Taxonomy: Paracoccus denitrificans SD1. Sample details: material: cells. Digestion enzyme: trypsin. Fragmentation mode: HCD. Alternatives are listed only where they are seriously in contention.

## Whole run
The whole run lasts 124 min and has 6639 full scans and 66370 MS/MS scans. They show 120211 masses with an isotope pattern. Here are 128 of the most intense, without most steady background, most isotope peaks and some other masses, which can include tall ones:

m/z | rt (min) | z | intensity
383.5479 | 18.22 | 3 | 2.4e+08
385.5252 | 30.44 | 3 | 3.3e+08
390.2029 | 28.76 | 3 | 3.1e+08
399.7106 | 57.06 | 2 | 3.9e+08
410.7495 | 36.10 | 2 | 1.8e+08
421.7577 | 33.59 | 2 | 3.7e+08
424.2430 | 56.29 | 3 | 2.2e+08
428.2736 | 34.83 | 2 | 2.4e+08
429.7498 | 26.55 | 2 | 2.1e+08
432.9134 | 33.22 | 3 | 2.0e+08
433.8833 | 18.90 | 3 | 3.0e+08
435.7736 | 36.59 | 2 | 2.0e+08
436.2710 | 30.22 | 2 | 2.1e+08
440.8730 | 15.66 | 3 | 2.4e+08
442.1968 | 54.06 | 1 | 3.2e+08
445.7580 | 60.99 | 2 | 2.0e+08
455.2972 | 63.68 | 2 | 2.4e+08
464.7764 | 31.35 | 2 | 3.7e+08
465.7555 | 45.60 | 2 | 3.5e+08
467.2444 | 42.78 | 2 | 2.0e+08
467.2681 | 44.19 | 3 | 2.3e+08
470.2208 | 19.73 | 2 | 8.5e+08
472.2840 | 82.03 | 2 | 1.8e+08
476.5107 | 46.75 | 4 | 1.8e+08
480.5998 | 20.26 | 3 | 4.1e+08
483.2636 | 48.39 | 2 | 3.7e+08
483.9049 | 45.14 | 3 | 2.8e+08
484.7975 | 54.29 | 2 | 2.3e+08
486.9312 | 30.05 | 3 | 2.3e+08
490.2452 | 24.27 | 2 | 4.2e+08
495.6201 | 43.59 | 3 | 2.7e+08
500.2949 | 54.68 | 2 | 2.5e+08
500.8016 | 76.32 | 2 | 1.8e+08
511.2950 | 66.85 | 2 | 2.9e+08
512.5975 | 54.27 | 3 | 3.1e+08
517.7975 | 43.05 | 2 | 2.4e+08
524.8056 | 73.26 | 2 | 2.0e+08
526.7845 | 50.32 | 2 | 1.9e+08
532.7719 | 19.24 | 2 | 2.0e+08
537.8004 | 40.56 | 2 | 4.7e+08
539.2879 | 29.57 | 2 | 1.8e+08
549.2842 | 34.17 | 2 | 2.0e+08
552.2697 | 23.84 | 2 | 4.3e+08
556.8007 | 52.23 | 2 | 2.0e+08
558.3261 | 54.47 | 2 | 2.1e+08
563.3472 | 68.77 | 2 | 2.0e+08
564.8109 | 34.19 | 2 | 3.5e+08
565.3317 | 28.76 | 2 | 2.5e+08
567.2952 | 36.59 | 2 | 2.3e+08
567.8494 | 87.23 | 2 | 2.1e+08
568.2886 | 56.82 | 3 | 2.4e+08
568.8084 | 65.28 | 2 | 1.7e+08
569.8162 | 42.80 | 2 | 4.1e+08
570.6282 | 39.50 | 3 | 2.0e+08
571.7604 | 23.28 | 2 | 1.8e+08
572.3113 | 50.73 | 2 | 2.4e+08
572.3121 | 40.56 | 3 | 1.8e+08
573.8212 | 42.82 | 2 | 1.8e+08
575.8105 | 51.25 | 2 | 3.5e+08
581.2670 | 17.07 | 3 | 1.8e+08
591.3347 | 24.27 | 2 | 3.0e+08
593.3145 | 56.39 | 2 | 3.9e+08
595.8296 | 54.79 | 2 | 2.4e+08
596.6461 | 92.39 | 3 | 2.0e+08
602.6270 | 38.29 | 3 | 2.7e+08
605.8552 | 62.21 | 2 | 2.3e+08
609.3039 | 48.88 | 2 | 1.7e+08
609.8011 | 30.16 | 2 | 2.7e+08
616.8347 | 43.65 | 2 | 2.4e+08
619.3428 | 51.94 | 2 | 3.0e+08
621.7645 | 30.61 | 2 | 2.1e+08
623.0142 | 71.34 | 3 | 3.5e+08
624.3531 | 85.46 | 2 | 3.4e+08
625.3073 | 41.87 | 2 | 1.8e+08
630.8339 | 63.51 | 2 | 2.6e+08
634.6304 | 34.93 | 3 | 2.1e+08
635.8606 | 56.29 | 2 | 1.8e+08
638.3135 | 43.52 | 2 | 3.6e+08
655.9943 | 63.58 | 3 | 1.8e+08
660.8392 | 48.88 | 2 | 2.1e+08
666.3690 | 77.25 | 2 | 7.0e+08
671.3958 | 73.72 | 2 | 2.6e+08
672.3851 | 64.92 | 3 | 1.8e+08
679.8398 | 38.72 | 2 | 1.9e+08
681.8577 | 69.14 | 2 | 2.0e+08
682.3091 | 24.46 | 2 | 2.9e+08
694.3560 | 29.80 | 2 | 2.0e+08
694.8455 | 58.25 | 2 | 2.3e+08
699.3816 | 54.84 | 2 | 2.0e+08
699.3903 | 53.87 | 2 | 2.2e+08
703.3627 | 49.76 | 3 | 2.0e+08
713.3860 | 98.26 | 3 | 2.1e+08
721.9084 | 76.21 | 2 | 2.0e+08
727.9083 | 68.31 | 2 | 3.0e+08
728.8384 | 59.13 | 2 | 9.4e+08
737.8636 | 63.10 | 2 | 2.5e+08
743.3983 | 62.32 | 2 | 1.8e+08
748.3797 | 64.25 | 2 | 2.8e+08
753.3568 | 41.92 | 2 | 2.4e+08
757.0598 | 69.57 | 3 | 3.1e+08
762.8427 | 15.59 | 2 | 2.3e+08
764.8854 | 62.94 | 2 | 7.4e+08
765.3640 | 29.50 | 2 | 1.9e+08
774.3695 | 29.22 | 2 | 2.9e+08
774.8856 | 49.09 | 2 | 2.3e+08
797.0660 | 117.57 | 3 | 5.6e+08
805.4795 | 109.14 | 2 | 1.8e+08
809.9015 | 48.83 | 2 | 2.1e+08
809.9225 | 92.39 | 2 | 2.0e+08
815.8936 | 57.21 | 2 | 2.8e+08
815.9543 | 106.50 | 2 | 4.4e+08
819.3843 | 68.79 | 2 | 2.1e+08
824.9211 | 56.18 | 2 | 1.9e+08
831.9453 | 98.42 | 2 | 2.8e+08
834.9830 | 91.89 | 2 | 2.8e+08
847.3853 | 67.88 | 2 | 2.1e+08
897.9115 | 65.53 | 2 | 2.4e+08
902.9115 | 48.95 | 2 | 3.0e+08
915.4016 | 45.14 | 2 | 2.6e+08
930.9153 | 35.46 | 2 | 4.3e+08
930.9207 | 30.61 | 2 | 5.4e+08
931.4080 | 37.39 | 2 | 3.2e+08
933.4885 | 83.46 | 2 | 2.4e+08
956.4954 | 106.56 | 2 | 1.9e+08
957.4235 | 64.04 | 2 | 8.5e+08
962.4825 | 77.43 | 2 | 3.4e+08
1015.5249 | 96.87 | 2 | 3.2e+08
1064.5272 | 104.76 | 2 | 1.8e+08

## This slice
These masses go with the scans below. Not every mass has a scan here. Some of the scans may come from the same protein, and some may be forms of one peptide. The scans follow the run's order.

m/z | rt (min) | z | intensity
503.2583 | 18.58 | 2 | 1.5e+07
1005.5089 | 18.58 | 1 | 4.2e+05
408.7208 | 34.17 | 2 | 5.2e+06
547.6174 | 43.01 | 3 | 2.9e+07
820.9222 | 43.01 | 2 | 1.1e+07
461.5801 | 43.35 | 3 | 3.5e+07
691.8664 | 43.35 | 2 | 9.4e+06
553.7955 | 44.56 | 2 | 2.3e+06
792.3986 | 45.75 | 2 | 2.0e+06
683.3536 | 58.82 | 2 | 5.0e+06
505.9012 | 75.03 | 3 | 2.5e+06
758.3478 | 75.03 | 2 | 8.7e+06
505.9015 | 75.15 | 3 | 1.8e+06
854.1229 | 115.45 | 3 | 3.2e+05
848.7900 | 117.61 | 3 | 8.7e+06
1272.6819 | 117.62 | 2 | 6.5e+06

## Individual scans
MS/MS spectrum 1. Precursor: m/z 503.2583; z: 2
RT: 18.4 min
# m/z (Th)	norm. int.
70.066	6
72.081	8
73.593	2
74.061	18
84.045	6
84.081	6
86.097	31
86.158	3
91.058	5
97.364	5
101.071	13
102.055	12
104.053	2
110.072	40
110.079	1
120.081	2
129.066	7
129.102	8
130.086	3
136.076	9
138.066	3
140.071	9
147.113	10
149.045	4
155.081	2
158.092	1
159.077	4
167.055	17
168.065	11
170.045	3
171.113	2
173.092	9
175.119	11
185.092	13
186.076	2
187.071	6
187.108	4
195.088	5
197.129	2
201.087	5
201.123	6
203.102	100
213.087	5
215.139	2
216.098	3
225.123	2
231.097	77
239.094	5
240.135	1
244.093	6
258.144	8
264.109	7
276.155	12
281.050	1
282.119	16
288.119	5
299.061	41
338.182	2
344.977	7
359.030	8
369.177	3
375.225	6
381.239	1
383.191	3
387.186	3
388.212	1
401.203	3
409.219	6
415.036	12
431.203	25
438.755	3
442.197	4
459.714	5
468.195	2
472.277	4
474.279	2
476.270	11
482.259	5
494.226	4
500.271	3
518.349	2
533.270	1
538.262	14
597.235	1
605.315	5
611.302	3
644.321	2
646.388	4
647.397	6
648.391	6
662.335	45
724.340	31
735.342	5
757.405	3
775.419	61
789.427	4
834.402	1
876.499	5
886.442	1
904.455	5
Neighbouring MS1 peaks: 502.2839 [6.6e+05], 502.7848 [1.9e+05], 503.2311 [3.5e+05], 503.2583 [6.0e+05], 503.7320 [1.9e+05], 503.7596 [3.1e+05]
Best hit: TELGETVEK
Posterior probability: 99%
Lower-ranked matches: -
Source protein: Ribosome hibernation promoting factor (hpf, A1B597)
Fragment assignments: 203.102 [a2] | 231.097 [b2] | 775.419 [y7] | 662.335 [y6] | 86.097 [imm. L/I] | 74.061 [a1] | 102.055 [imm. E] | 276.155 [y2] | 476.270 [y4] | 147.113 [y1] | 258.144 [y2-H2O] | 72.081 [imm. V] | 129.102 [y1-H2O] | 187.071 [GE internal] | 201.123 [TV internal] | 84.081 [imm. K-NH3] | 84.045 [imm. E-H2O] | 375.225 [y3] | 288.119 [GET internal] | 213.087 [b2-H2O] | 605.315 [y5] | 904.455 [y8] | 159.077 [GE-CO internal] | 130.086 [y1-NH3] | 401.203 [b4] | 757.405 [y7-H2O] | 383.191 [b4-H2O] | 387.186 [GETV internal] | 171.113 [LG internal] | 644.321 [y6-H2O] | 388.212 [y7^2] | 886.442 [y8-H2O]

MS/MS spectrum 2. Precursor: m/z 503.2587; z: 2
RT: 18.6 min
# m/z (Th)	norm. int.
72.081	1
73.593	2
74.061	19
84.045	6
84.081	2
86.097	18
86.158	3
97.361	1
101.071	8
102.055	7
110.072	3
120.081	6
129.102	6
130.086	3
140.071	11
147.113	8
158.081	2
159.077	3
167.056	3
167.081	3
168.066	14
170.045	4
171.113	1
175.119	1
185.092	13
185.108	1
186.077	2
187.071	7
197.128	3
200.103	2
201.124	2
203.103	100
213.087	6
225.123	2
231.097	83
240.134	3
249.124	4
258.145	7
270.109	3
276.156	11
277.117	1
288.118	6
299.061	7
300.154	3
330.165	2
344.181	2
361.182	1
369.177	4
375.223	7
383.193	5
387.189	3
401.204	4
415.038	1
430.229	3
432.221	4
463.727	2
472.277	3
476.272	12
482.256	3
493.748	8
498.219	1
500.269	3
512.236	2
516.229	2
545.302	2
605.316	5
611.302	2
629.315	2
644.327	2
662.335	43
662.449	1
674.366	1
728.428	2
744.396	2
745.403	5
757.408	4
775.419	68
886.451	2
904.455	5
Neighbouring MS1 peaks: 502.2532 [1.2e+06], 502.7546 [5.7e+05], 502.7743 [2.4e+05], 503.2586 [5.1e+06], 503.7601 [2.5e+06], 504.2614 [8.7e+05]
The same precursor as scan 1 and at about the same time. The peaks in common include scan 1's y1, y2, y3, y4, y5, y6, y7 and y8.
Best hit: TELGETVEK
Posterior probability: 99%
Lower-ranked matches: -
Source protein: Ribosome hibernation promoting factor (hpf, A1B597)
Fragment assignments: 203.103 [a2] | 231.097 [b2] | 775.419 [y7] | 662.335 [y6] | 74.061 [a1] | 86.097 [imm. L/I] | 476.272 [y4] | 276.156 [y2] | 147.113 [y1] | 102.055 [imm. E] | 258.145 [y2-H2O] | 375.223 [y3] | 187.071 [GE internal] | 213.087 [b2-H2O] | 129.102 [y1-H2O] | 288.118 [GET internal] | 84.045 [imm. E-H2O] | 904.455 [y8] | 605.316 [y5] | 383.193 [b4-H2O] | 401.204 [b4] | 757.408 [y7-H2O] | 300.154 [ELG internal] | 130.086 [y1-NH3] | 387.189 [GETV internal] | 159.077 [GE-CO internal] | 270.109 [GET-H2O internal] | 512.236 [b5-H2O] | 886.451 [y8-H2O] | 84.081 [imm. K-NH3] | 644.327 [y6-H2O] | 344.181 [b3] | 201.124 [TV internal] | 330.165 [ETV internal] | 171.113 [LG internal] | 72.081 [imm. V]

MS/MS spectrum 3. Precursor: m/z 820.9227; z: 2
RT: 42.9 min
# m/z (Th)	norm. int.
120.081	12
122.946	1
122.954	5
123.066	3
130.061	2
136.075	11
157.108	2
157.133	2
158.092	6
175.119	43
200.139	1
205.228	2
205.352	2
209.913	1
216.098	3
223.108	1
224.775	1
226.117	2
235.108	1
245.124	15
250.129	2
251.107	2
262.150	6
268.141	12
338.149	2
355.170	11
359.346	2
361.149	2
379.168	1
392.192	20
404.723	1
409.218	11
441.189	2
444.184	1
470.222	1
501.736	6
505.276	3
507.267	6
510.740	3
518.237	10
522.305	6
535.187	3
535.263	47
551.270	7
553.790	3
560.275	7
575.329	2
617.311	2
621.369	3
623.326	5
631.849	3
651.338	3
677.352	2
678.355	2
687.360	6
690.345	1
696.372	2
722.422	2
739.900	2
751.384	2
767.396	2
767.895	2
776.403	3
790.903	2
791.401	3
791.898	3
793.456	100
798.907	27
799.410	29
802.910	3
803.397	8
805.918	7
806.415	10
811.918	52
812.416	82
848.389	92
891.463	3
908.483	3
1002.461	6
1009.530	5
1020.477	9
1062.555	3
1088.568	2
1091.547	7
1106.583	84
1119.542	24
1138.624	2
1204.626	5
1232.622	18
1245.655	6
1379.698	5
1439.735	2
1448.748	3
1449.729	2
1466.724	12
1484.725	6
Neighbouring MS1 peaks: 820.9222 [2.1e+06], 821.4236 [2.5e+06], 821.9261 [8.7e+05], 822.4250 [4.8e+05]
Best hit: YSQRPTDATVIFSR
Posterior probability: 99%
Lower-ranked matches: -
Source protein: Ribosome hibernation promoting factor (hpf, A1B597)
Fragment assignments: 793.456 [y7] | 848.389 [b7] | 1106.583 [y10] | 812.416 [precursor-NH3^2] | 811.918 [precursor-H2O^2] | 535.263 [b4] | 175.119 [y1] | 1119.542 [b10] | 392.192 [y3-NH3] | 1232.622 [b11] | 245.124 [y2-NH3] | 120.081 [imm. F] | 1466.724 [b13] | 409.218 [y3] | 136.075 [imm. Y] | 518.237 [b4-NH3] | 1020.477 [b9] | 1091.547 [a10] | 551.270 [b10-H2O^2] | 560.275 [b10^2] | 262.150 [y2] | 1245.655 [y11-NH3] | 158.092 [y1-NH3] | 501.736 [b9-H2O^2] | 1002.461 [b9-H2O] | 507.267 [a4] | 687.360 [y12-NH3^2] | 522.305 [y4] | 1379.698 [b12] | 1009.530 [y9] | 623.326 [y11-NH3^2] | 1204.626 [a11] | 621.369 [y5] | 908.483 [y8] | 505.276 [y9^2] | 553.790 [y10^2] | 510.740 [b9^2] | 631.849 [y11^2] | 216.098 [SQ internal] | 891.463 [y8-NH3] | 157.108 [y1-H2O] | 1088.568 [y10-H2O] | 361.149 [b3-H2O] | 251.107 [b2] | 722.422 [y6] | 690.345 [b12^2] | 235.108 [FS internal] | 223.108 [a2] | 379.168 [b3]

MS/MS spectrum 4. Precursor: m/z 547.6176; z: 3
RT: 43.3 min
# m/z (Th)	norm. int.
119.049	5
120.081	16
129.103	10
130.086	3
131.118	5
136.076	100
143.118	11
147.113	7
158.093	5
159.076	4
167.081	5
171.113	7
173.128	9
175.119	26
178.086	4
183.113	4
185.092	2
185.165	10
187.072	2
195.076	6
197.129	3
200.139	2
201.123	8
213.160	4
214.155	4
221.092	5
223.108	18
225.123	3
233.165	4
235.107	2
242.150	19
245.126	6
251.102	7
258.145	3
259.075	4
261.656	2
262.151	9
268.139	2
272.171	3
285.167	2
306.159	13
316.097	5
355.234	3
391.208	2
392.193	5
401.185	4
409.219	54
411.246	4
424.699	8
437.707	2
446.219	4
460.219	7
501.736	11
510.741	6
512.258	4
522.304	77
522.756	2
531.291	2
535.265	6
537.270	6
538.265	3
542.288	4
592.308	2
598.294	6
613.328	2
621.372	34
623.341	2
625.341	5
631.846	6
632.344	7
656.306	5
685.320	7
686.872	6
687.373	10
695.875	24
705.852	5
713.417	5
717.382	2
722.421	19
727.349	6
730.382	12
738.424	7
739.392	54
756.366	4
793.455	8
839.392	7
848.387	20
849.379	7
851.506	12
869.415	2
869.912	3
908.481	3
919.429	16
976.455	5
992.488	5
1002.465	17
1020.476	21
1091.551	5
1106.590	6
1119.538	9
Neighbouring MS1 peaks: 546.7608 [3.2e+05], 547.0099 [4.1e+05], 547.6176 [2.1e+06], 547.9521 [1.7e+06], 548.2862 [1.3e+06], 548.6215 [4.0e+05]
Same neutral mass as scan 3, in a different charge state and at about the same time. Recurring here: that scan's y3, y4, y5, y6, y7, y8, y10 and y11^2.
Best hit: YSQRPTDATVIFSR
Posterior probability: 99%
Lower-ranked matches: -
Source protein: Ribosome hibernation promoting factor (hpf, A1B597)
Fragment assignments: 136.076 [imm. Y] | 522.304 [y4] | 739.392 [y13^2] | 409.219 [y3] | 621.372 [y5] | 175.119 [y1] | 695.875 [y12^2] | 1020.476 [b9] | 848.387 [b7] | 722.421 [y6] | 223.108 [a2] | 1002.465 [b9-H2O] | 120.081 [imm. F] | 919.429 [b8] | 730.382 [y13-H2O^2] | 501.736 [b9-H2O^2] | 687.373 [y12-H2O^2 isotope] | 185.165 [VI-CO internal] | 262.151 [y2] | 173.128 [TV-CO internal] | 1119.538 [b10] | 793.455 [y7] | 201.123 [TV internal] | 424.699 [b7^2] | 251.102 [b2] | 632.344 [y11^2 isotope] | 460.219 [b8^2] | 510.741 [b9^2] | 686.872 [y12-H2O^2] | 535.265 [b4] | 245.126 [y2-NH3] | 631.846 [y11^2] | 1106.590 [y10] | 158.093 [y1-NH3] | 392.193 [y3-NH3] | 1091.551 [a10] | 213.160 [VI internal] | 159.076 [DA-CO internal] | 183.113 [TV-H2O internal] | 908.481 [y8] | 187.072 [DA internal] | 285.167 [QR internal] | 261.656 [y4^2] | 235.107 [FS internal] | 391.208 [y3-H2O]

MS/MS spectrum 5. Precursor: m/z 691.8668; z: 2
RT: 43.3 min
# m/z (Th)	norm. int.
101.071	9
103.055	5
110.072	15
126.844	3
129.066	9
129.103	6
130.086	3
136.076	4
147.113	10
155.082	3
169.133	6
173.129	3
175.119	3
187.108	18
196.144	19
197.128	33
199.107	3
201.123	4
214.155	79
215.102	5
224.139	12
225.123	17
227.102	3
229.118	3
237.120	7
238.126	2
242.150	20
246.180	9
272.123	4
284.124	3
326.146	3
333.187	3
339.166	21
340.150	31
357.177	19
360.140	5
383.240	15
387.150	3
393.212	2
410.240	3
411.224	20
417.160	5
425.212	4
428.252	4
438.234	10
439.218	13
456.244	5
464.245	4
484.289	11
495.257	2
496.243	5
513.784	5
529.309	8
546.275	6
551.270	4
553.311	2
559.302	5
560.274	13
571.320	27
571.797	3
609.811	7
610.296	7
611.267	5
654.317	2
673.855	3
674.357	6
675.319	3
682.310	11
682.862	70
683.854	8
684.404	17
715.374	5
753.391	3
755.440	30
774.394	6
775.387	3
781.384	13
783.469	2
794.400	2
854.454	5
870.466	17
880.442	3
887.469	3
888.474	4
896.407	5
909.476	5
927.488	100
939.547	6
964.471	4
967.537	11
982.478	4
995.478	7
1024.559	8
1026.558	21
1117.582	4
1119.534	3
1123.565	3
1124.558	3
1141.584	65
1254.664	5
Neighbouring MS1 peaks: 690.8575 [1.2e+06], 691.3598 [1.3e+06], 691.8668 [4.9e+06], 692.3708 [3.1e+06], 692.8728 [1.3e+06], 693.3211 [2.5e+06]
Best hit: QIDVGDALSTHVK
Posterior probability: 99%
Lower-ranked matches: -
Source protein: Ribosome hibernation promoting factor (hpf, A1B597)
Fragment assignments: 927.488 [y9] | 214.155 [a2] | 682.862 [precursor-H2O^2] | 1141.584 [y11] | 340.150 [b3-NH3] | 755.440 [y7] | 571.320 [y5] | 1026.558 [y10] | 339.166 [b3-H2O] | 242.150 [b2] | 357.177 [b3] | 187.108 [DV-CO internal] | 870.466 [y8] | 684.404 [y6] | 225.123 [b2-NH3] | 383.240 [y3] | 110.072 [imm. H] | 560.274 [b11-H2O^2] | 439.218 [b4-NH3] | 224.139 [b2-H2O] | 484.289 [y4] | 682.310 [b7-NH3] | 147.113 [y1] | 438.234 [b4-H2O] | 101.071 [a1] | 246.180 [y2] | 610.296 [b12-NH3^2] | 609.811 [b12-H2O^2] | 129.103 [y1-H2O] | 611.267 [b6-NH3] | 909.476 [y9-H2O] | 513.784 [y10^2] | 1254.664 [y12] | 496.243 [b5-NH3] | 456.244 [b4] | 215.102 [DV internal] | 201.123 [LS internal] | 272.123 [DVG internal] | 464.245 [y9^2] | 425.212 [STHV internal] | 428.252 [a4] | 982.478 [b10-H2O] | 173.129 [LS-CO internal] | 1119.534 [b11-H2O] | 1124.558 [y11-NH3] | 229.118 [ID internal] | 1123.565 [y11-H2O] | 130.086 [y1-NH3] | 326.146 [STH internal] | 387.150 [DVGD internal] | 495.257 [b5-H2O] | 794.400 [b8-H2O] | 553.311 [y5-H2O]
Likely also present: IVRPEQMIGPED, charge 2, m/z 692.35; its peaks: 360.140 [y3] | 417.160 [y4] | 854.454 [b7] | 967.537 [b8] | 1024.559 [b9]

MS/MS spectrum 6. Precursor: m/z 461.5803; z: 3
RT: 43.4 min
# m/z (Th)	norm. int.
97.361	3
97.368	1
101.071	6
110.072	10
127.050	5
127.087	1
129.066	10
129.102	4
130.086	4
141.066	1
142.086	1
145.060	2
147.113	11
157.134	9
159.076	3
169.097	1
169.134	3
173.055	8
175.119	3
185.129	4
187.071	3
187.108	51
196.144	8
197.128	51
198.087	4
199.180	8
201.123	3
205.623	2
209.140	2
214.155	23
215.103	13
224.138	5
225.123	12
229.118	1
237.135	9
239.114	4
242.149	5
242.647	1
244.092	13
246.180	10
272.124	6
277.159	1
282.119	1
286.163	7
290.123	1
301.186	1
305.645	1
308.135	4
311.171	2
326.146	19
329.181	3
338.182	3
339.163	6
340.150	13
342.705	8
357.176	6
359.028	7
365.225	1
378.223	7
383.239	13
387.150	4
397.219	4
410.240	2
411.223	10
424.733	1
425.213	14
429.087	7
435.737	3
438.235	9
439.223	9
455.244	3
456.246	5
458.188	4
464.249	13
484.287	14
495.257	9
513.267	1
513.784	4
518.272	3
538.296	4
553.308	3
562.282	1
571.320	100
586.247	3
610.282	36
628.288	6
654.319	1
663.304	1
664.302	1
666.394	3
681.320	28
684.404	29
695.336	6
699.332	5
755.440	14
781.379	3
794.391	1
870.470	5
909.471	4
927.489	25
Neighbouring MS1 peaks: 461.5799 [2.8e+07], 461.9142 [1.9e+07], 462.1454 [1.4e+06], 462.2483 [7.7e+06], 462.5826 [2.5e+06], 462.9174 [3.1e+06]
The same neutral mass as scan 5, at another charge and at about the same time. Recurring here: scan 5's y4, y5, y6, y7, y8, y9, y9^2 and y10^2.
Best hit: QIDVGDALSTHVK
Posterior probability: 99%
Lower-ranked matches: -
Source protein: Ribosome hibernation promoting factor (hpf, A1B597)
Fragment assignments: 571.320 [y5] | 187.108 [DV-CO internal] | 610.282 [b6-H2O] | 684.404 [y6] | 681.320 [b7-H2O] | 927.489 [y9] | 214.155 [a2] | 326.146 [STH internal] | 484.287 [y4] | 755.440 [y7] | 425.213 [STHV internal] | 464.249 [y9^2] | 340.150 [b3-NH3] | 383.239 [y3] | 244.092 [GDA internal] | 215.103 [DV internal] | 225.123 [b2-NH3] | 147.113 [y1] | 246.180 [y2] | 110.072 [imm. H] | 157.134 [AL-CO internal] | 439.223 [b4-NH3] | 438.235 [b4-H2O] | 495.257 [b5-H2O] | 237.135 [HV internal] | 173.055 [GD internal] | 342.705 [y6^2] | 286.163 [y5^2] | 378.223 [y7^2] | 101.071 [a1] | 339.163 [b3-H2O] | 272.124 [DVG internal] | 628.288 [b6] | 357.176 [b3] | 699.332 [b7] | 224.138 [b2-H2O] | 870.470 [y8] | 242.149 [b2] | 456.246 [b4] | 239.114 [TH internal] | 130.086 [y1-NH3] | 387.150 [DVGD internal] | 129.102 [y1-H2O] | 909.471 [y9-H2O] | 185.129 [AL internal] | 308.135 [STH-H2O internal] | 513.784 [y10^2] | 553.308 [y5-H2O] | 666.394 [y6-H2O] | 338.182 [THV internal] | 159.076 [DA-CO internal] | 201.123 [LS internal] | 329.181 [a3] | 435.737 [y8^2] | 455.244 [y9-H2O^2] | 187.071 [DA internal] | 145.060 [GD-CO internal] | 209.140 [HV-CO internal] | 229.118 [ID internal] | 513.267 [b5] | 242.647 [y4^2] | 277.159 [y5-H2O^2]

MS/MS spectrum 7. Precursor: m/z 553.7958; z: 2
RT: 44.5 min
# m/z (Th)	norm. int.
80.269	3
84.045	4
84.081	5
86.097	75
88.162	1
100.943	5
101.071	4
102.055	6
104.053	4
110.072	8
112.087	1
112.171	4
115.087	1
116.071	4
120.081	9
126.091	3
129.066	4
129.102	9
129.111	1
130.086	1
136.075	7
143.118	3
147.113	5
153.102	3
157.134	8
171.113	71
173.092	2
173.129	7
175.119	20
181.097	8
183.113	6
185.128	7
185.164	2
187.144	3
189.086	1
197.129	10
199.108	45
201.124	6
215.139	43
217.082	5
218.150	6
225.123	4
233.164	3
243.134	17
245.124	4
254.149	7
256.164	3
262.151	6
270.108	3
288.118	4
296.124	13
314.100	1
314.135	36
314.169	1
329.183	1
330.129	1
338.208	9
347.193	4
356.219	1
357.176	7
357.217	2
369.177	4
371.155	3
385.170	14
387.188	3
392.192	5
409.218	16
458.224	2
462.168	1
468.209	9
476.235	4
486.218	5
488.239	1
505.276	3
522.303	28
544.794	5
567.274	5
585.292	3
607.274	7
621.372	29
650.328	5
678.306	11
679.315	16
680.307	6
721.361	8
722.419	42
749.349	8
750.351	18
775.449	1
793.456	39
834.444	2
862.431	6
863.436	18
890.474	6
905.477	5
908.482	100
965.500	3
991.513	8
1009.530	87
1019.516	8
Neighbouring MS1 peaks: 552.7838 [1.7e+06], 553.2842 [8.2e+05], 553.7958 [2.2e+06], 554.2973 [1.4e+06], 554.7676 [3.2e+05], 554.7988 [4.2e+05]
Against scan 3, the neutral mass is about 534.25 Da lighter. The peaks in common include that scan's y2, y3, y4, y5, y6, y7, y8 and y9. Shifted by that mass: that scan's b7 to 314.135 (b3 here), b9 to 486.218 (b5 here), b10 to 585.292 (b6 here).
Best hit: PTDATVIFSR
Posterior probability: 99%
Lower-ranked matches: -
Source protein: Ribosome hibernation promoting factor (hpf, A1B597)
Fragment assignments: 908.482 [y8] | 1009.530 [y9] | 86.097 [imm. L/I] | 171.113 [a2] | 199.108 [b2] | 722.419 [y6] | 793.456 [y7] | 314.135 [b3] | 621.372 [y5] | 522.303 [y4] | 175.119 [y1] | 409.218 [y3] | 385.170 [b4] | 296.124 [b3-H2O] | 468.209 [b5-H2O] | 120.081 [imm. F] | 991.513 [y9-H2O] | 181.097 [b2-H2O] | 357.176 [a4] | 173.129 [TV-CO internal] | 201.124 [TV internal] | 262.151 [y2] | 890.474 [y8-H2O] | 183.113 [TV-H2O internal] | 486.218 [b5] | 544.794 [precursor-H2O^2] | 567.274 [b6-H2O] | 392.192 [y3-NH3] | 217.082 [TD internal] | 245.124 [y2-NH3] | 288.118 [TDA internal] | 387.188 [DATV internal] | 270.108 [TDA-H2O internal] | 585.292 [b6] | 458.224 [a5] | 173.092 [AT internal] | 775.449 [y7-H2O] | 189.086 [TD-CO internal] | 112.087 [imm. R-NH3]

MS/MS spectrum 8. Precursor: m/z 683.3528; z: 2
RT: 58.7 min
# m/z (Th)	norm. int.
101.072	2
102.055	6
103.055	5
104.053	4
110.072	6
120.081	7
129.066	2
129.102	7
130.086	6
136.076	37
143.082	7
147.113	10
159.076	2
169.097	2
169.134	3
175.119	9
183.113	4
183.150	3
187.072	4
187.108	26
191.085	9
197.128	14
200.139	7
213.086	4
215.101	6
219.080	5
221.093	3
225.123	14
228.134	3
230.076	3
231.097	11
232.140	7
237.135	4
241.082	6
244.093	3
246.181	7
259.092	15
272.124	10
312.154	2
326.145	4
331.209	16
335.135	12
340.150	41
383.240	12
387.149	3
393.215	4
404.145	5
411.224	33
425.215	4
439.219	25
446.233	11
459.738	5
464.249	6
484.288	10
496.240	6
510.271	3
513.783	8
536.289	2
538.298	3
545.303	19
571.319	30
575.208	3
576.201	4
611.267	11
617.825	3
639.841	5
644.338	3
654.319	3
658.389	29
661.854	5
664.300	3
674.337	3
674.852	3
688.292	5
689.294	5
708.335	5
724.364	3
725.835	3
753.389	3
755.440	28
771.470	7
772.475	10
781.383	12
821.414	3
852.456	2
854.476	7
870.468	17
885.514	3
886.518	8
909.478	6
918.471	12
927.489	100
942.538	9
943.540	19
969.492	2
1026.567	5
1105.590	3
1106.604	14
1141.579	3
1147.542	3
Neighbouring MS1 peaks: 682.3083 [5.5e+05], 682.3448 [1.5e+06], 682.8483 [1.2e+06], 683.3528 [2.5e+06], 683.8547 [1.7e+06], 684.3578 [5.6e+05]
Compared with scan 5, the neutral mass is about 17.03 Da lighter. Shared peaks include scan 5's y5, y7, y8, y9, y9^2, y10, y10^2 and y11. Moved by the same mass: scan 5's b2 to 225.123, b3 to 340.150, b4 to 439.219.
Best hit: (-17.03)-QIDVGDALSTHVK
Posterior probability: 99%
Lower-ranked matches: -
Source protein: Ribosome hibernation promoting factor (hpf, A1B597)
Fragment assignments: 927.489 [y9] | 340.150 [b3] | 411.224 [a4] | 571.319 [y5] | 755.440 [y7] | 187.108 [DV-CO internal] | 439.219 [b4] | 870.468 [y8] | 197.128 [a2] | 225.123 [b2] | 383.240 [y3] | 611.267 [b6] | 147.113 [y1] | 484.288 [y4] | 272.124 [DVG internal] | 513.783 [y10^2] | 129.102 [y1-H2O] | 246.181 [y2] | 130.086 [y1-NH3] | 215.101 [DV internal] | 464.249 [y9^2] | 909.478 [y9-H2O] | 110.072 [imm. H] | 496.240 [b5] | 1026.567 [y10] | 326.145 [STH internal] | 237.135 [HV internal] | 187.072 [DA internal] | 425.215 [STHV internal] | 387.149 [DVGD internal] | 1141.579 [y11] | 244.093 [GDA internal] | 159.076 [DA-CO internal] | 852.456 [y8-H2O] | 101.072 [imm. Q] | 312.154 [a3]

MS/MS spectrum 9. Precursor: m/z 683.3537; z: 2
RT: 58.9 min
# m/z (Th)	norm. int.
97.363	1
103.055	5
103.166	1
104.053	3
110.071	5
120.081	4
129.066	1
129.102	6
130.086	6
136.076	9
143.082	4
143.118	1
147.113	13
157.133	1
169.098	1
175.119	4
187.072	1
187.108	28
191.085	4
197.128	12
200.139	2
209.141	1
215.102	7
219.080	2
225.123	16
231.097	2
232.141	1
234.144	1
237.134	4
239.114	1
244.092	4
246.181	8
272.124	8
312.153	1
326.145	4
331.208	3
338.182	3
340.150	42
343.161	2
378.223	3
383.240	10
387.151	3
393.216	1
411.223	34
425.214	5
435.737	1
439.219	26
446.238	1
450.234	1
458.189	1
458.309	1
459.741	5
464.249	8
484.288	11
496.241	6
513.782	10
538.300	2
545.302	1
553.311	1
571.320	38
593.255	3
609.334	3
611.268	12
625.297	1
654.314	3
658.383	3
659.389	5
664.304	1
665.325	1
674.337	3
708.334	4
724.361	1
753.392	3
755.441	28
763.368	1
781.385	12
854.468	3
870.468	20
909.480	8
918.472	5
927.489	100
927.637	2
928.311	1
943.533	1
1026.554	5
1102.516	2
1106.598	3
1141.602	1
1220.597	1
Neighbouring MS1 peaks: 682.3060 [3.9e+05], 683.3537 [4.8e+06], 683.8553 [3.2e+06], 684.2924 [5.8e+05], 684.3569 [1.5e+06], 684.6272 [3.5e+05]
Same precursor as scan 8 and at about the same time. The peaks in common include that scan's y4, y5, y7, y8, y9, y9^2, y10 and y10^2.
Best hit: (-17.03)-QIDVGDALSTHVK
Posterior probability: 99%
Lower-ranked matches: -
Source protein: Ribosome hibernation promoting factor (hpf, A1B597)
Fragment assignments: 927.489 [y9] | 340.150 [b3] | 571.320 [y5] | 411.223 [a4] | 187.108 [DV-CO internal] | 755.441 [y7] | 439.219 [b4] | 870.468 [y8] | 225.123 [b2] | 147.113 [y1] | 611.268 [b6] | 197.128 [a2] | 484.288 [y4] | 383.240 [y3] | 513.782 [y10^2] | 246.181 [y2] | 464.249 [y9^2] | 272.124 [DVG internal] | 909.480 [y9-H2O] | 215.102 [DV internal] | 496.241 [b5] | 130.086 [y1-NH3] | 129.102 [y1-H2O] | 1026.554 [y10] | 110.071 [imm. H] | 425.214 [STHV internal] | 326.145 [STH internal] | 244.092 [GDA internal] | 237.134 [HV internal] | 387.151 [DVGD internal] | 593.255 [b6-H2O] | 338.182 [THV internal] | 378.223 [y7^2] | 1102.516 [b11-H2O] | 343.161 [VGDA internal] | 239.114 [TH internal] | 187.072 [DA internal] | 312.153 [a3] | 435.737 [y8^2] | 209.141 [HV-CO internal] | 553.311 [y5-H2O]

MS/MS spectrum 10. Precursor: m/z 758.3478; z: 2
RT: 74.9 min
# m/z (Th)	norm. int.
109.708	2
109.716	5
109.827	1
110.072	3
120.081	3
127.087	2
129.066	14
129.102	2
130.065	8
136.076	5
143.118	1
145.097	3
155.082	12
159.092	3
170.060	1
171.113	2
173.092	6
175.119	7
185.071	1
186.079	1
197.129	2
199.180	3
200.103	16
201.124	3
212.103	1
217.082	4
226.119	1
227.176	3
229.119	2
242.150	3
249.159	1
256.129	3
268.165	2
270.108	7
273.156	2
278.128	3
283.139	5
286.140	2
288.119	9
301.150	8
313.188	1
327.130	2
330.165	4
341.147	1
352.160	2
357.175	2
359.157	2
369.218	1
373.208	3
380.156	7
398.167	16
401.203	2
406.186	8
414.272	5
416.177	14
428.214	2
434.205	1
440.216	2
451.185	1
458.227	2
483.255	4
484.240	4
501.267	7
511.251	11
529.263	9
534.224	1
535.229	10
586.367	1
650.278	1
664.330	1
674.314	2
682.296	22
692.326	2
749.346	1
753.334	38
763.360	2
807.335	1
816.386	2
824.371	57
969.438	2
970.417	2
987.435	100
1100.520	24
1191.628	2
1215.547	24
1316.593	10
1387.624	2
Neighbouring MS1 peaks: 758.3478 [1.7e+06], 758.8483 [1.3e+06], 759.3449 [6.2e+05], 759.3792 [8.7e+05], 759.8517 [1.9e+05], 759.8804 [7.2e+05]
Best hit: GAATDIYAAFEQCR
Posterior probability: 90%
Lower-ranked matches: -
Source protein: Ribosome hibernation promoting factor (hpf, A1B597)
Fragment assignments: 987.435 [y8] | 824.371 [y7] | 753.334 [y6] | 1215.547 [y10] | 1100.520 [y9] | 682.296 [y5] | 200.103 [b3] | 398.167 [b5-H2O] | 416.177 [b5] | 129.066 [b2] | 155.082 [AT-H2O internal] | 511.251 [b6-H2O] | 535.229 [y4] | 1316.593 [y11] | 529.263 [b6] | 288.119 [ATD internal] | 406.186 [y3] | 301.150 [b4] | 175.119 [y1] | 270.108 [ATD-H2O internal] | 501.267 [a6] | 173.092 [AT internal] | 283.139 [b4-H2O] | 136.076 [imm. Y] | 330.165 [TDI internal] | 217.082 [TD internal] | 120.081 [imm. F] | 278.128 [y2] | 201.124 [DI-CO internal] | 145.097 [AT-CO internal] | 359.157 [AATD internal] | 692.326 [b7] | 674.314 [b7-H2O] | 970.417 [y8-NH3] | 816.386 [b9-H2O] | 401.203 [ATDI internal] | 763.360 [b8] | 273.156 [a4] | 1387.624 [y12] | 229.119 [DI internal] | 664.330 [a7] | 749.346 [precursor-H2O^2]

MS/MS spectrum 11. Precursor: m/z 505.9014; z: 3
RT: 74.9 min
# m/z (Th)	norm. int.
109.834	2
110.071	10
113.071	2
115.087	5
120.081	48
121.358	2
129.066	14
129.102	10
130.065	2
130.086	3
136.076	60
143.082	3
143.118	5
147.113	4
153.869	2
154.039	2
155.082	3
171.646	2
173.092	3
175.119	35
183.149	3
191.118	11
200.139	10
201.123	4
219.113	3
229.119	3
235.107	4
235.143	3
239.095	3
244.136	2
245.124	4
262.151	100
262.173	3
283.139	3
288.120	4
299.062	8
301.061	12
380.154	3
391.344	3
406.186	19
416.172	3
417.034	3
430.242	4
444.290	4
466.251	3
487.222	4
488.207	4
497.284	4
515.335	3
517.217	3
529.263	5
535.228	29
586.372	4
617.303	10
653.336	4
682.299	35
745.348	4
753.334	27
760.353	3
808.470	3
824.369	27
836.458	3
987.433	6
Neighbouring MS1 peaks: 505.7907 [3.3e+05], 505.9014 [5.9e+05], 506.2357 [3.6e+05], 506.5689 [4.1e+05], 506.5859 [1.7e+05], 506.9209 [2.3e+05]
Same neutral mass as scan 10, in a different charge state and at about the same time. Recurring here: scan 10's b6, y1, y3, y4, y5, y6, y7 and y8.
Best hit: GAATDIYAAFEQCR
Posterior probability: 90%
Lower-ranked matches: -
Source protein: Ribosome hibernation promoting factor (hpf, A1B597)
Fragment assignments: 136.076 [imm. Y] | 120.081 [imm. F] | 175.119 [y1] | 682.299 [y5] | 535.228 [y4] | 753.334 [y6] | 824.369 [y7] | 406.186 [y3] | 129.066 [b2] | 191.118 [AF-CO internal] | 987.433 [y8] | 115.087 [AA-CO internal] | 529.263 [b6] | 288.120 [ATD internal] | 745.348 [b8-H2O] | 201.123 [DI-CO internal] | 235.107 [YA internal] | 219.113 [AF internal] | 517.217 [y4-H2O] | 229.119 [DI internal] | 283.139 [b4-H2O] | 173.092 [AT internal] | 143.082 [AA internal] | 155.082 [AT-H2O internal]

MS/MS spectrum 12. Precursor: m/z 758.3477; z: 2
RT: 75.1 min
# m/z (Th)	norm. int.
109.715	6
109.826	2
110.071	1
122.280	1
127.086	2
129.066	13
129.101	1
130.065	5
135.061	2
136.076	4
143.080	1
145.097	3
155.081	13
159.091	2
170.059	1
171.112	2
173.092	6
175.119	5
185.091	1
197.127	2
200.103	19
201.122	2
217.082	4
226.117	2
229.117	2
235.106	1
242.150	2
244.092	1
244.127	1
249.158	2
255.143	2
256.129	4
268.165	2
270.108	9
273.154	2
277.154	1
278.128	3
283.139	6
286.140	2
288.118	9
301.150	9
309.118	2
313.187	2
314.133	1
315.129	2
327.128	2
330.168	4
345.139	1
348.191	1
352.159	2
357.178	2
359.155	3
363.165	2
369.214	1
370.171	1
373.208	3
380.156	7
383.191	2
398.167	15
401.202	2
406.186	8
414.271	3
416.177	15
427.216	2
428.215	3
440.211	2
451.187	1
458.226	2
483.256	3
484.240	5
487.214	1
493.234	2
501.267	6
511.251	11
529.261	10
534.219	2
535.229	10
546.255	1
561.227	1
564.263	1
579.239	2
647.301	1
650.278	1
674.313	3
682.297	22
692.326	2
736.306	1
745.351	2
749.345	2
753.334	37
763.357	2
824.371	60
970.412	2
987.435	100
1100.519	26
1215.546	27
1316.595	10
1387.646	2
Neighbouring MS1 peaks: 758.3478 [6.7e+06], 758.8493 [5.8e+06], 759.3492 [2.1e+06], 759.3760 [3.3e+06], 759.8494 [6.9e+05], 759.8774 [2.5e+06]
Same precursor as scan 10 and at about the same time. Recurring here: that scan's y4, y5, y6, y7, y8, y9, y10 and y11.
Best hit: GAATDIYAAFEQCR
Posterior probability: 90%
Lower-ranked matches: -
Source protein: Ribosome hibernation promoting factor (hpf, A1B597)
Fragment assignments: 987.435 [y8] | 824.371 [y7] | 753.334 [y6] | 1215.546 [y10] | 1100.519 [y9] | 682.297 [y5] | 200.103 [b3] | 398.167 [b5-H2O] | 416.177 [b5] | 155.081 [AT-H2O internal] | 129.066 [b2] | 511.251 [b6-H2O] | 535.229 [y4] | 1316.595 [y11] | 529.261 [b6] | 288.118 [ATD internal] | 301.150 [b4] | 270.108 [ATD-H2O internal] | 406.186 [y3] | 283.139 [b4-H2O] | 501.267 [a6] | 173.092 [AT internal] | 175.119 [y1] | 136.076 [imm. Y] | 330.168 [TDI internal] | 217.082 [TD internal] | 278.128 [y2] | 674.313 [b7-H2O] | 145.097 [AT-CO internal] | 359.155 [AATD internal] | 401.202 [ATDI internal] | 970.412 [y8-NH3] | 763.357 [b8] | 692.326 [b7] | 273.154 [a4] | 745.351 [b8-H2O] | 201.122 [DI-CO internal] | 749.345 [precursor-H2O^2] | 226.117 [AAT-H2O internal] | 229.117 [DI internal] | 249.158 [IY-CO internal] | 235.106 [YA internal] | 143.080 [AA internal] | 736.306 [y6-NH3] | 244.127 [AAT internal] | 348.191 [IYA internal] | 277.154 [IY internal]

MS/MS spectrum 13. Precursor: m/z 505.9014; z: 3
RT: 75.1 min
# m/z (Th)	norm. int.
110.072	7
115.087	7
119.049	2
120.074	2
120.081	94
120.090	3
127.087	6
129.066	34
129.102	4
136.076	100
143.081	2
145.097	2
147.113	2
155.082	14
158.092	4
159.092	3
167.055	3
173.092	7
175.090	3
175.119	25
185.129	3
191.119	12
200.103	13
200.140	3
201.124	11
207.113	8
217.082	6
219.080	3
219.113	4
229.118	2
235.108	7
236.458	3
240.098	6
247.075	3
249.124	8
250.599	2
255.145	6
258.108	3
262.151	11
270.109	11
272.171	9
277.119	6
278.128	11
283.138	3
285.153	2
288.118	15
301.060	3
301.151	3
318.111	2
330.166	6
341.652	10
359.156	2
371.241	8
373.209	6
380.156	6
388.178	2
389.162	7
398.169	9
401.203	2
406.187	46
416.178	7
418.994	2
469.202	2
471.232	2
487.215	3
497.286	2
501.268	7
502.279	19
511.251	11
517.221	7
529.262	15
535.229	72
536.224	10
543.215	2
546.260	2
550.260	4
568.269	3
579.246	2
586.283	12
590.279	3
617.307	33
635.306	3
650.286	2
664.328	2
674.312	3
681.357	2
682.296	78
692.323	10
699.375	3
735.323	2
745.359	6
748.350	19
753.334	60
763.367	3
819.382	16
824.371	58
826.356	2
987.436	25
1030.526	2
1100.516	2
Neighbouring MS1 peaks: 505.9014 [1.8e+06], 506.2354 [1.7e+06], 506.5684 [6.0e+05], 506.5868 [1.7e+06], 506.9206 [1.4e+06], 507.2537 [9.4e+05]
The same precursor as scan 11 and at about the same time. Recurring here: scan 11's b6, y1, y3, y4, y5, y6, y7 and y8.
Best hit: GAATDIYAAFEQCR
Posterior probability: 90%
Lower-ranked matches: -
Source protein: Ribosome hibernation promoting factor (hpf, A1B597)
Fragment assignments: 136.076 [imm. Y] | 120.081 [imm. F] | 682.296 [y5] | 535.229 [y4] | 753.334 [y6] | 824.371 [y7] | 406.187 [y3] | 129.066 [b2] | 175.119 [y1] | 987.436 [y8] | 529.262 [b6] | 288.118 [ATD internal] | 155.082 [AT-H2O internal] | 200.103 [b3] | 191.119 [AF-CO internal] | 511.251 [b6-H2O] | 201.124 [DI-CO internal] | 270.109 [ATD-H2O internal] | 278.128 [y2] | 692.323 [b7] | 341.652 [y5^2] | 398.169 [b5-H2O] | 249.124 [FE-CO internal] | 207.113 [YA-CO internal] | 416.178 [b5] | 517.221 [y4-H2O] | 235.108 [YA internal] | 501.268 [a6] | 389.162 [y3-NH3] | 173.092 [AT internal] | 115.087 [AA-CO internal] | 745.359 [b8-H2O] | 330.166 [TDI internal] | 217.082 [TD internal] | 277.119 [FE internal] | 158.092 [y1-NH3] | 219.113 [AF internal] | 763.367 [b8] | 674.312 [b7-H2O] | 283.138 [b4-H2O] | 301.151 [b4] | 359.156 [AATD internal] | 735.323 [y6-H2O] | 401.203 [ATDI internal] | 143.081 [AA internal] | 388.178 [y3-H2O] | 664.328 [a7] | 229.118 [DI internal] | 145.097 [AT-CO internal] | 1100.516 [y9] | 650.286 [y11-NH3^2]
Likely also present: EQGVTAIAMDMVPR, charge 3, m/z 506.59; its peaks: 258.108 [b2] | 272.171 [y2] | 371.241 [y3] | 502.279 [y4] | 586.283 [b6] | 617.307 [y5] | 748.350 [y6] | 819.382 [y7]

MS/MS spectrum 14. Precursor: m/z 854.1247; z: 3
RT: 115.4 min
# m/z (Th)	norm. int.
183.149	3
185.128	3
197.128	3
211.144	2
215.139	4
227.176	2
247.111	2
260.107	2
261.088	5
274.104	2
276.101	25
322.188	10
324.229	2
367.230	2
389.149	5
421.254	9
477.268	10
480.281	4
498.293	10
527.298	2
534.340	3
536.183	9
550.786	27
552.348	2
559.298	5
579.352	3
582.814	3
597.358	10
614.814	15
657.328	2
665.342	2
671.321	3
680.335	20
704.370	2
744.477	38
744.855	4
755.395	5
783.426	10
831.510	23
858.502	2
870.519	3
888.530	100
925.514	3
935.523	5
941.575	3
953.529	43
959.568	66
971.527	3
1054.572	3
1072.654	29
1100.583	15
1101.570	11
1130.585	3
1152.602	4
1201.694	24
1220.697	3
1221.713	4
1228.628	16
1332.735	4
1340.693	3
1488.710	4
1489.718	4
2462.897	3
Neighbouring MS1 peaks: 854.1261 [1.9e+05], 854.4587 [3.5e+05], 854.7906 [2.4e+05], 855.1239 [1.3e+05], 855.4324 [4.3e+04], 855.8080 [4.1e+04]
Best hit: VPTLSVGEAVM(+15.99)QMELAGSPLLVFR
Posterior probability: 95%
Lower-ranked matches: -
Source protein: Ribosome hibernation promoting factor (hpf, A1B597)
Fragment assignments: 888.530 [y8] | 959.568 [y9] | 953.529 [b10] | 744.477 [y6] | 1072.654 [y10] | 276.101 [M(+15.99)Q internal] | 1201.694 [y11] | 831.510 [y7] | 1228.628 [b12] | 322.188 [y2] | 783.426 [b8] | 498.293 [b5] | 597.358 [b6] | 421.254 [y3] | 536.183 [M(+15.99)QME internal] | 261.088 [ME internal] | 389.149 [QME internal] | 935.523 [b10-H2O] | 1332.735 [y12] | 1489.718 [b14 isotope] | 1488.710 [b14] | 215.139 [TL internal] | 197.128 [b2] | 870.519 [y8-H2O] | 185.128 [LA internal] | 534.340 [y4] | 579.352 [b6-H2O] | 183.149 [PL-CO internal] | 211.144 [PL internal] | 260.107 [QM internal] | 247.111 [VM(+15.99) internal] | 324.229 [PLL internal] | 227.176 [LL internal]

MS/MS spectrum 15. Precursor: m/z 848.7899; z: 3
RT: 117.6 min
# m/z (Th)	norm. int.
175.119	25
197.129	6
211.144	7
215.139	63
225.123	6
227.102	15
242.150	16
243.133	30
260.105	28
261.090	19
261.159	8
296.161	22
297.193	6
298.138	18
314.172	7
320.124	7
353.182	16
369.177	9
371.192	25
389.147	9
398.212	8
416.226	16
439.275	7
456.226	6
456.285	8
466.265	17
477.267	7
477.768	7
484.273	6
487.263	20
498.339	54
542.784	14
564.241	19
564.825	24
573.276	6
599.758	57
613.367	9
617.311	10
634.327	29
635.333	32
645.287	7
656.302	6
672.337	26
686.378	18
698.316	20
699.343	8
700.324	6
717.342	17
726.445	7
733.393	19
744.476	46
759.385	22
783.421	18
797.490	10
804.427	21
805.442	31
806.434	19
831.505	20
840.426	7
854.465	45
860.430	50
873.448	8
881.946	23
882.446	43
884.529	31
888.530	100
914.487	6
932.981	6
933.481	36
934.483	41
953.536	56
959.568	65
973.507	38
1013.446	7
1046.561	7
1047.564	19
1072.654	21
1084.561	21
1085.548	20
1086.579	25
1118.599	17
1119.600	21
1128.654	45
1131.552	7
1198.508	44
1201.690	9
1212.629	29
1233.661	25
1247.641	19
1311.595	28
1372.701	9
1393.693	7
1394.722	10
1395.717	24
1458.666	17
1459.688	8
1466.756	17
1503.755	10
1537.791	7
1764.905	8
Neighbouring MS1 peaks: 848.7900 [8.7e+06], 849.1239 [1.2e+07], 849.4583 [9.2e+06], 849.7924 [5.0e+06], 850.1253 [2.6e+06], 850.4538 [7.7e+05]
Against scan 14, this peptide measures about 16.00 Da lighter. The peaks in common include that scan's b8, b10, y6, y7, y8, y9, y10 and y11. Shifted by that mass: scan 14's b12 to 1212.629.
Best hit: VPTLSVGEAVMQMELAGSPLLVFR
Posterior probability: 99%
Lower-ranked matches: -
Source protein: Ribosome hibernation promoting factor (hpf, A1B597)
Fragment assignments: 888.530 [y8] | 959.568 [y9] | 953.536 [b10] | 744.476 [y6] | 854.465 [b9] | 1212.629 [b12] | 175.119 [y1] | 371.192 [ELAG internal] | 296.161 [ELA-H2O internal] | 1084.561 [b11] | 1072.654 [y10] | 831.505 [y7] | 783.421 [b8] | 242.150 [LAG internal] | 389.147 [QME internal] | 1201.690 [y11] | 314.172 [ELA internal] | 197.129 [b2]

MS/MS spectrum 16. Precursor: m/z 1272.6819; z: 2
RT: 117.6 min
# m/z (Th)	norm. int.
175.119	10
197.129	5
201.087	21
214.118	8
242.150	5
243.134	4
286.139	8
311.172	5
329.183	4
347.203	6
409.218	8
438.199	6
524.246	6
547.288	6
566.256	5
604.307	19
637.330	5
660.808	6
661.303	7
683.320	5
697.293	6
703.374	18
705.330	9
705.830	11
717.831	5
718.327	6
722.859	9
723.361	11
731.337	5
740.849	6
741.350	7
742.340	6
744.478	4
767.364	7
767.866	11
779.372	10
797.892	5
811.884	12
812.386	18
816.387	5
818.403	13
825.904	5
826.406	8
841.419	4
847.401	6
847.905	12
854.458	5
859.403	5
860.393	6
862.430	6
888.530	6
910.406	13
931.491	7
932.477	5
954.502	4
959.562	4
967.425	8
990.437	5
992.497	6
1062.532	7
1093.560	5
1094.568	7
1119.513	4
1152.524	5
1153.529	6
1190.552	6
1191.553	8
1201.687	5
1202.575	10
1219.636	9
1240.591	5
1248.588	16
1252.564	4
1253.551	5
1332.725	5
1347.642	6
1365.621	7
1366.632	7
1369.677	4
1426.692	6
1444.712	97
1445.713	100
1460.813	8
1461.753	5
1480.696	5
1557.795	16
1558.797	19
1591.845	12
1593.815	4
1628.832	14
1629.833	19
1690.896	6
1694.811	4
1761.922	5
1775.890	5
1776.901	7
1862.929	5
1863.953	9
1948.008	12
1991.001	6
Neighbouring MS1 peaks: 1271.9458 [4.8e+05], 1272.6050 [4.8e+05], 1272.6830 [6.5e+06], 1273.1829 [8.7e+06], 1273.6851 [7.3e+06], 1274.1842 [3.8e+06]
Same neutral mass as scan 15, in a different charge state and at about the same time. Recurring here: that scan's b2, b9, y1, y6, y8, y9 and y11.
Best hit: VPTLSVGEAVMQMELAGSPLLVFR
Posterior probability: 90%
Lower-ranked matches: -
Source protein: Ribosome hibernation promoting factor (hpf, A1B597)
Fragment assignments: 1948.008 [y18] | 1591.845 [y14] | 175.119 [y1] | 1460.813 [y13] | 888.530 [y8] | 1690.896 [y15] | 1332.725 [y12] | 1201.687 [y11] | 1761.922 [y16] | 197.129 [b2] | 854.458 [b9] | 744.478 [y6] | 959.562 [y9]

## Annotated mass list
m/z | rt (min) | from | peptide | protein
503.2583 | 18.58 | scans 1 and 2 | TELGETVEK | hpf
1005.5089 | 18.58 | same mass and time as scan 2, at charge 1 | TELGETVEK | hpf
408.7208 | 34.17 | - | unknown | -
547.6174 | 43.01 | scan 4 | YSQRPTDATVIFSR | hpf
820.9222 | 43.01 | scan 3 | YSQRPTDATVIFSR | hpf
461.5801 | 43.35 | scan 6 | QIDVGDALSTHVK | hpf
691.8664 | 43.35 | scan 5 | QIDVGDALSTHVK | hpf
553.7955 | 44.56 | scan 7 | PTDATVIFSR | hpf
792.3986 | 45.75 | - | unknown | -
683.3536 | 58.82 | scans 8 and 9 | (-17.03)-QIDVGDALSTHVK | hpf
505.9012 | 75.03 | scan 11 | GAATDIYAAFEQCR | hpf
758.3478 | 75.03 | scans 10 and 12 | GAATDIYAAFEQCR | hpf
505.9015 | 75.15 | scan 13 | GAATDIYAAFEQCR | hpf
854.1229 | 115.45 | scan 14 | VPTLSVGEAVM(+15.99)QMELAGSPLLVFR | hpf
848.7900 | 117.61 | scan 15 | VPTLSVGEAVMQMELAGSPLLVFR | hpf
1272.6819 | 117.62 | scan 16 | VPTLSVGEAVMQMELAGSPLLVFR | hpf

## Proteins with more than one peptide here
- Scans 1, 2, 3, 4, 5, 6, 7, 8, 9, 10, 11, 12, 13, 14, 15 and 16: 6 peptides of Ribosome hibernation promoting factor (hpf, A1B597). These scans cover residues 9-44, 67-80 and 142-165 of its 192 residues.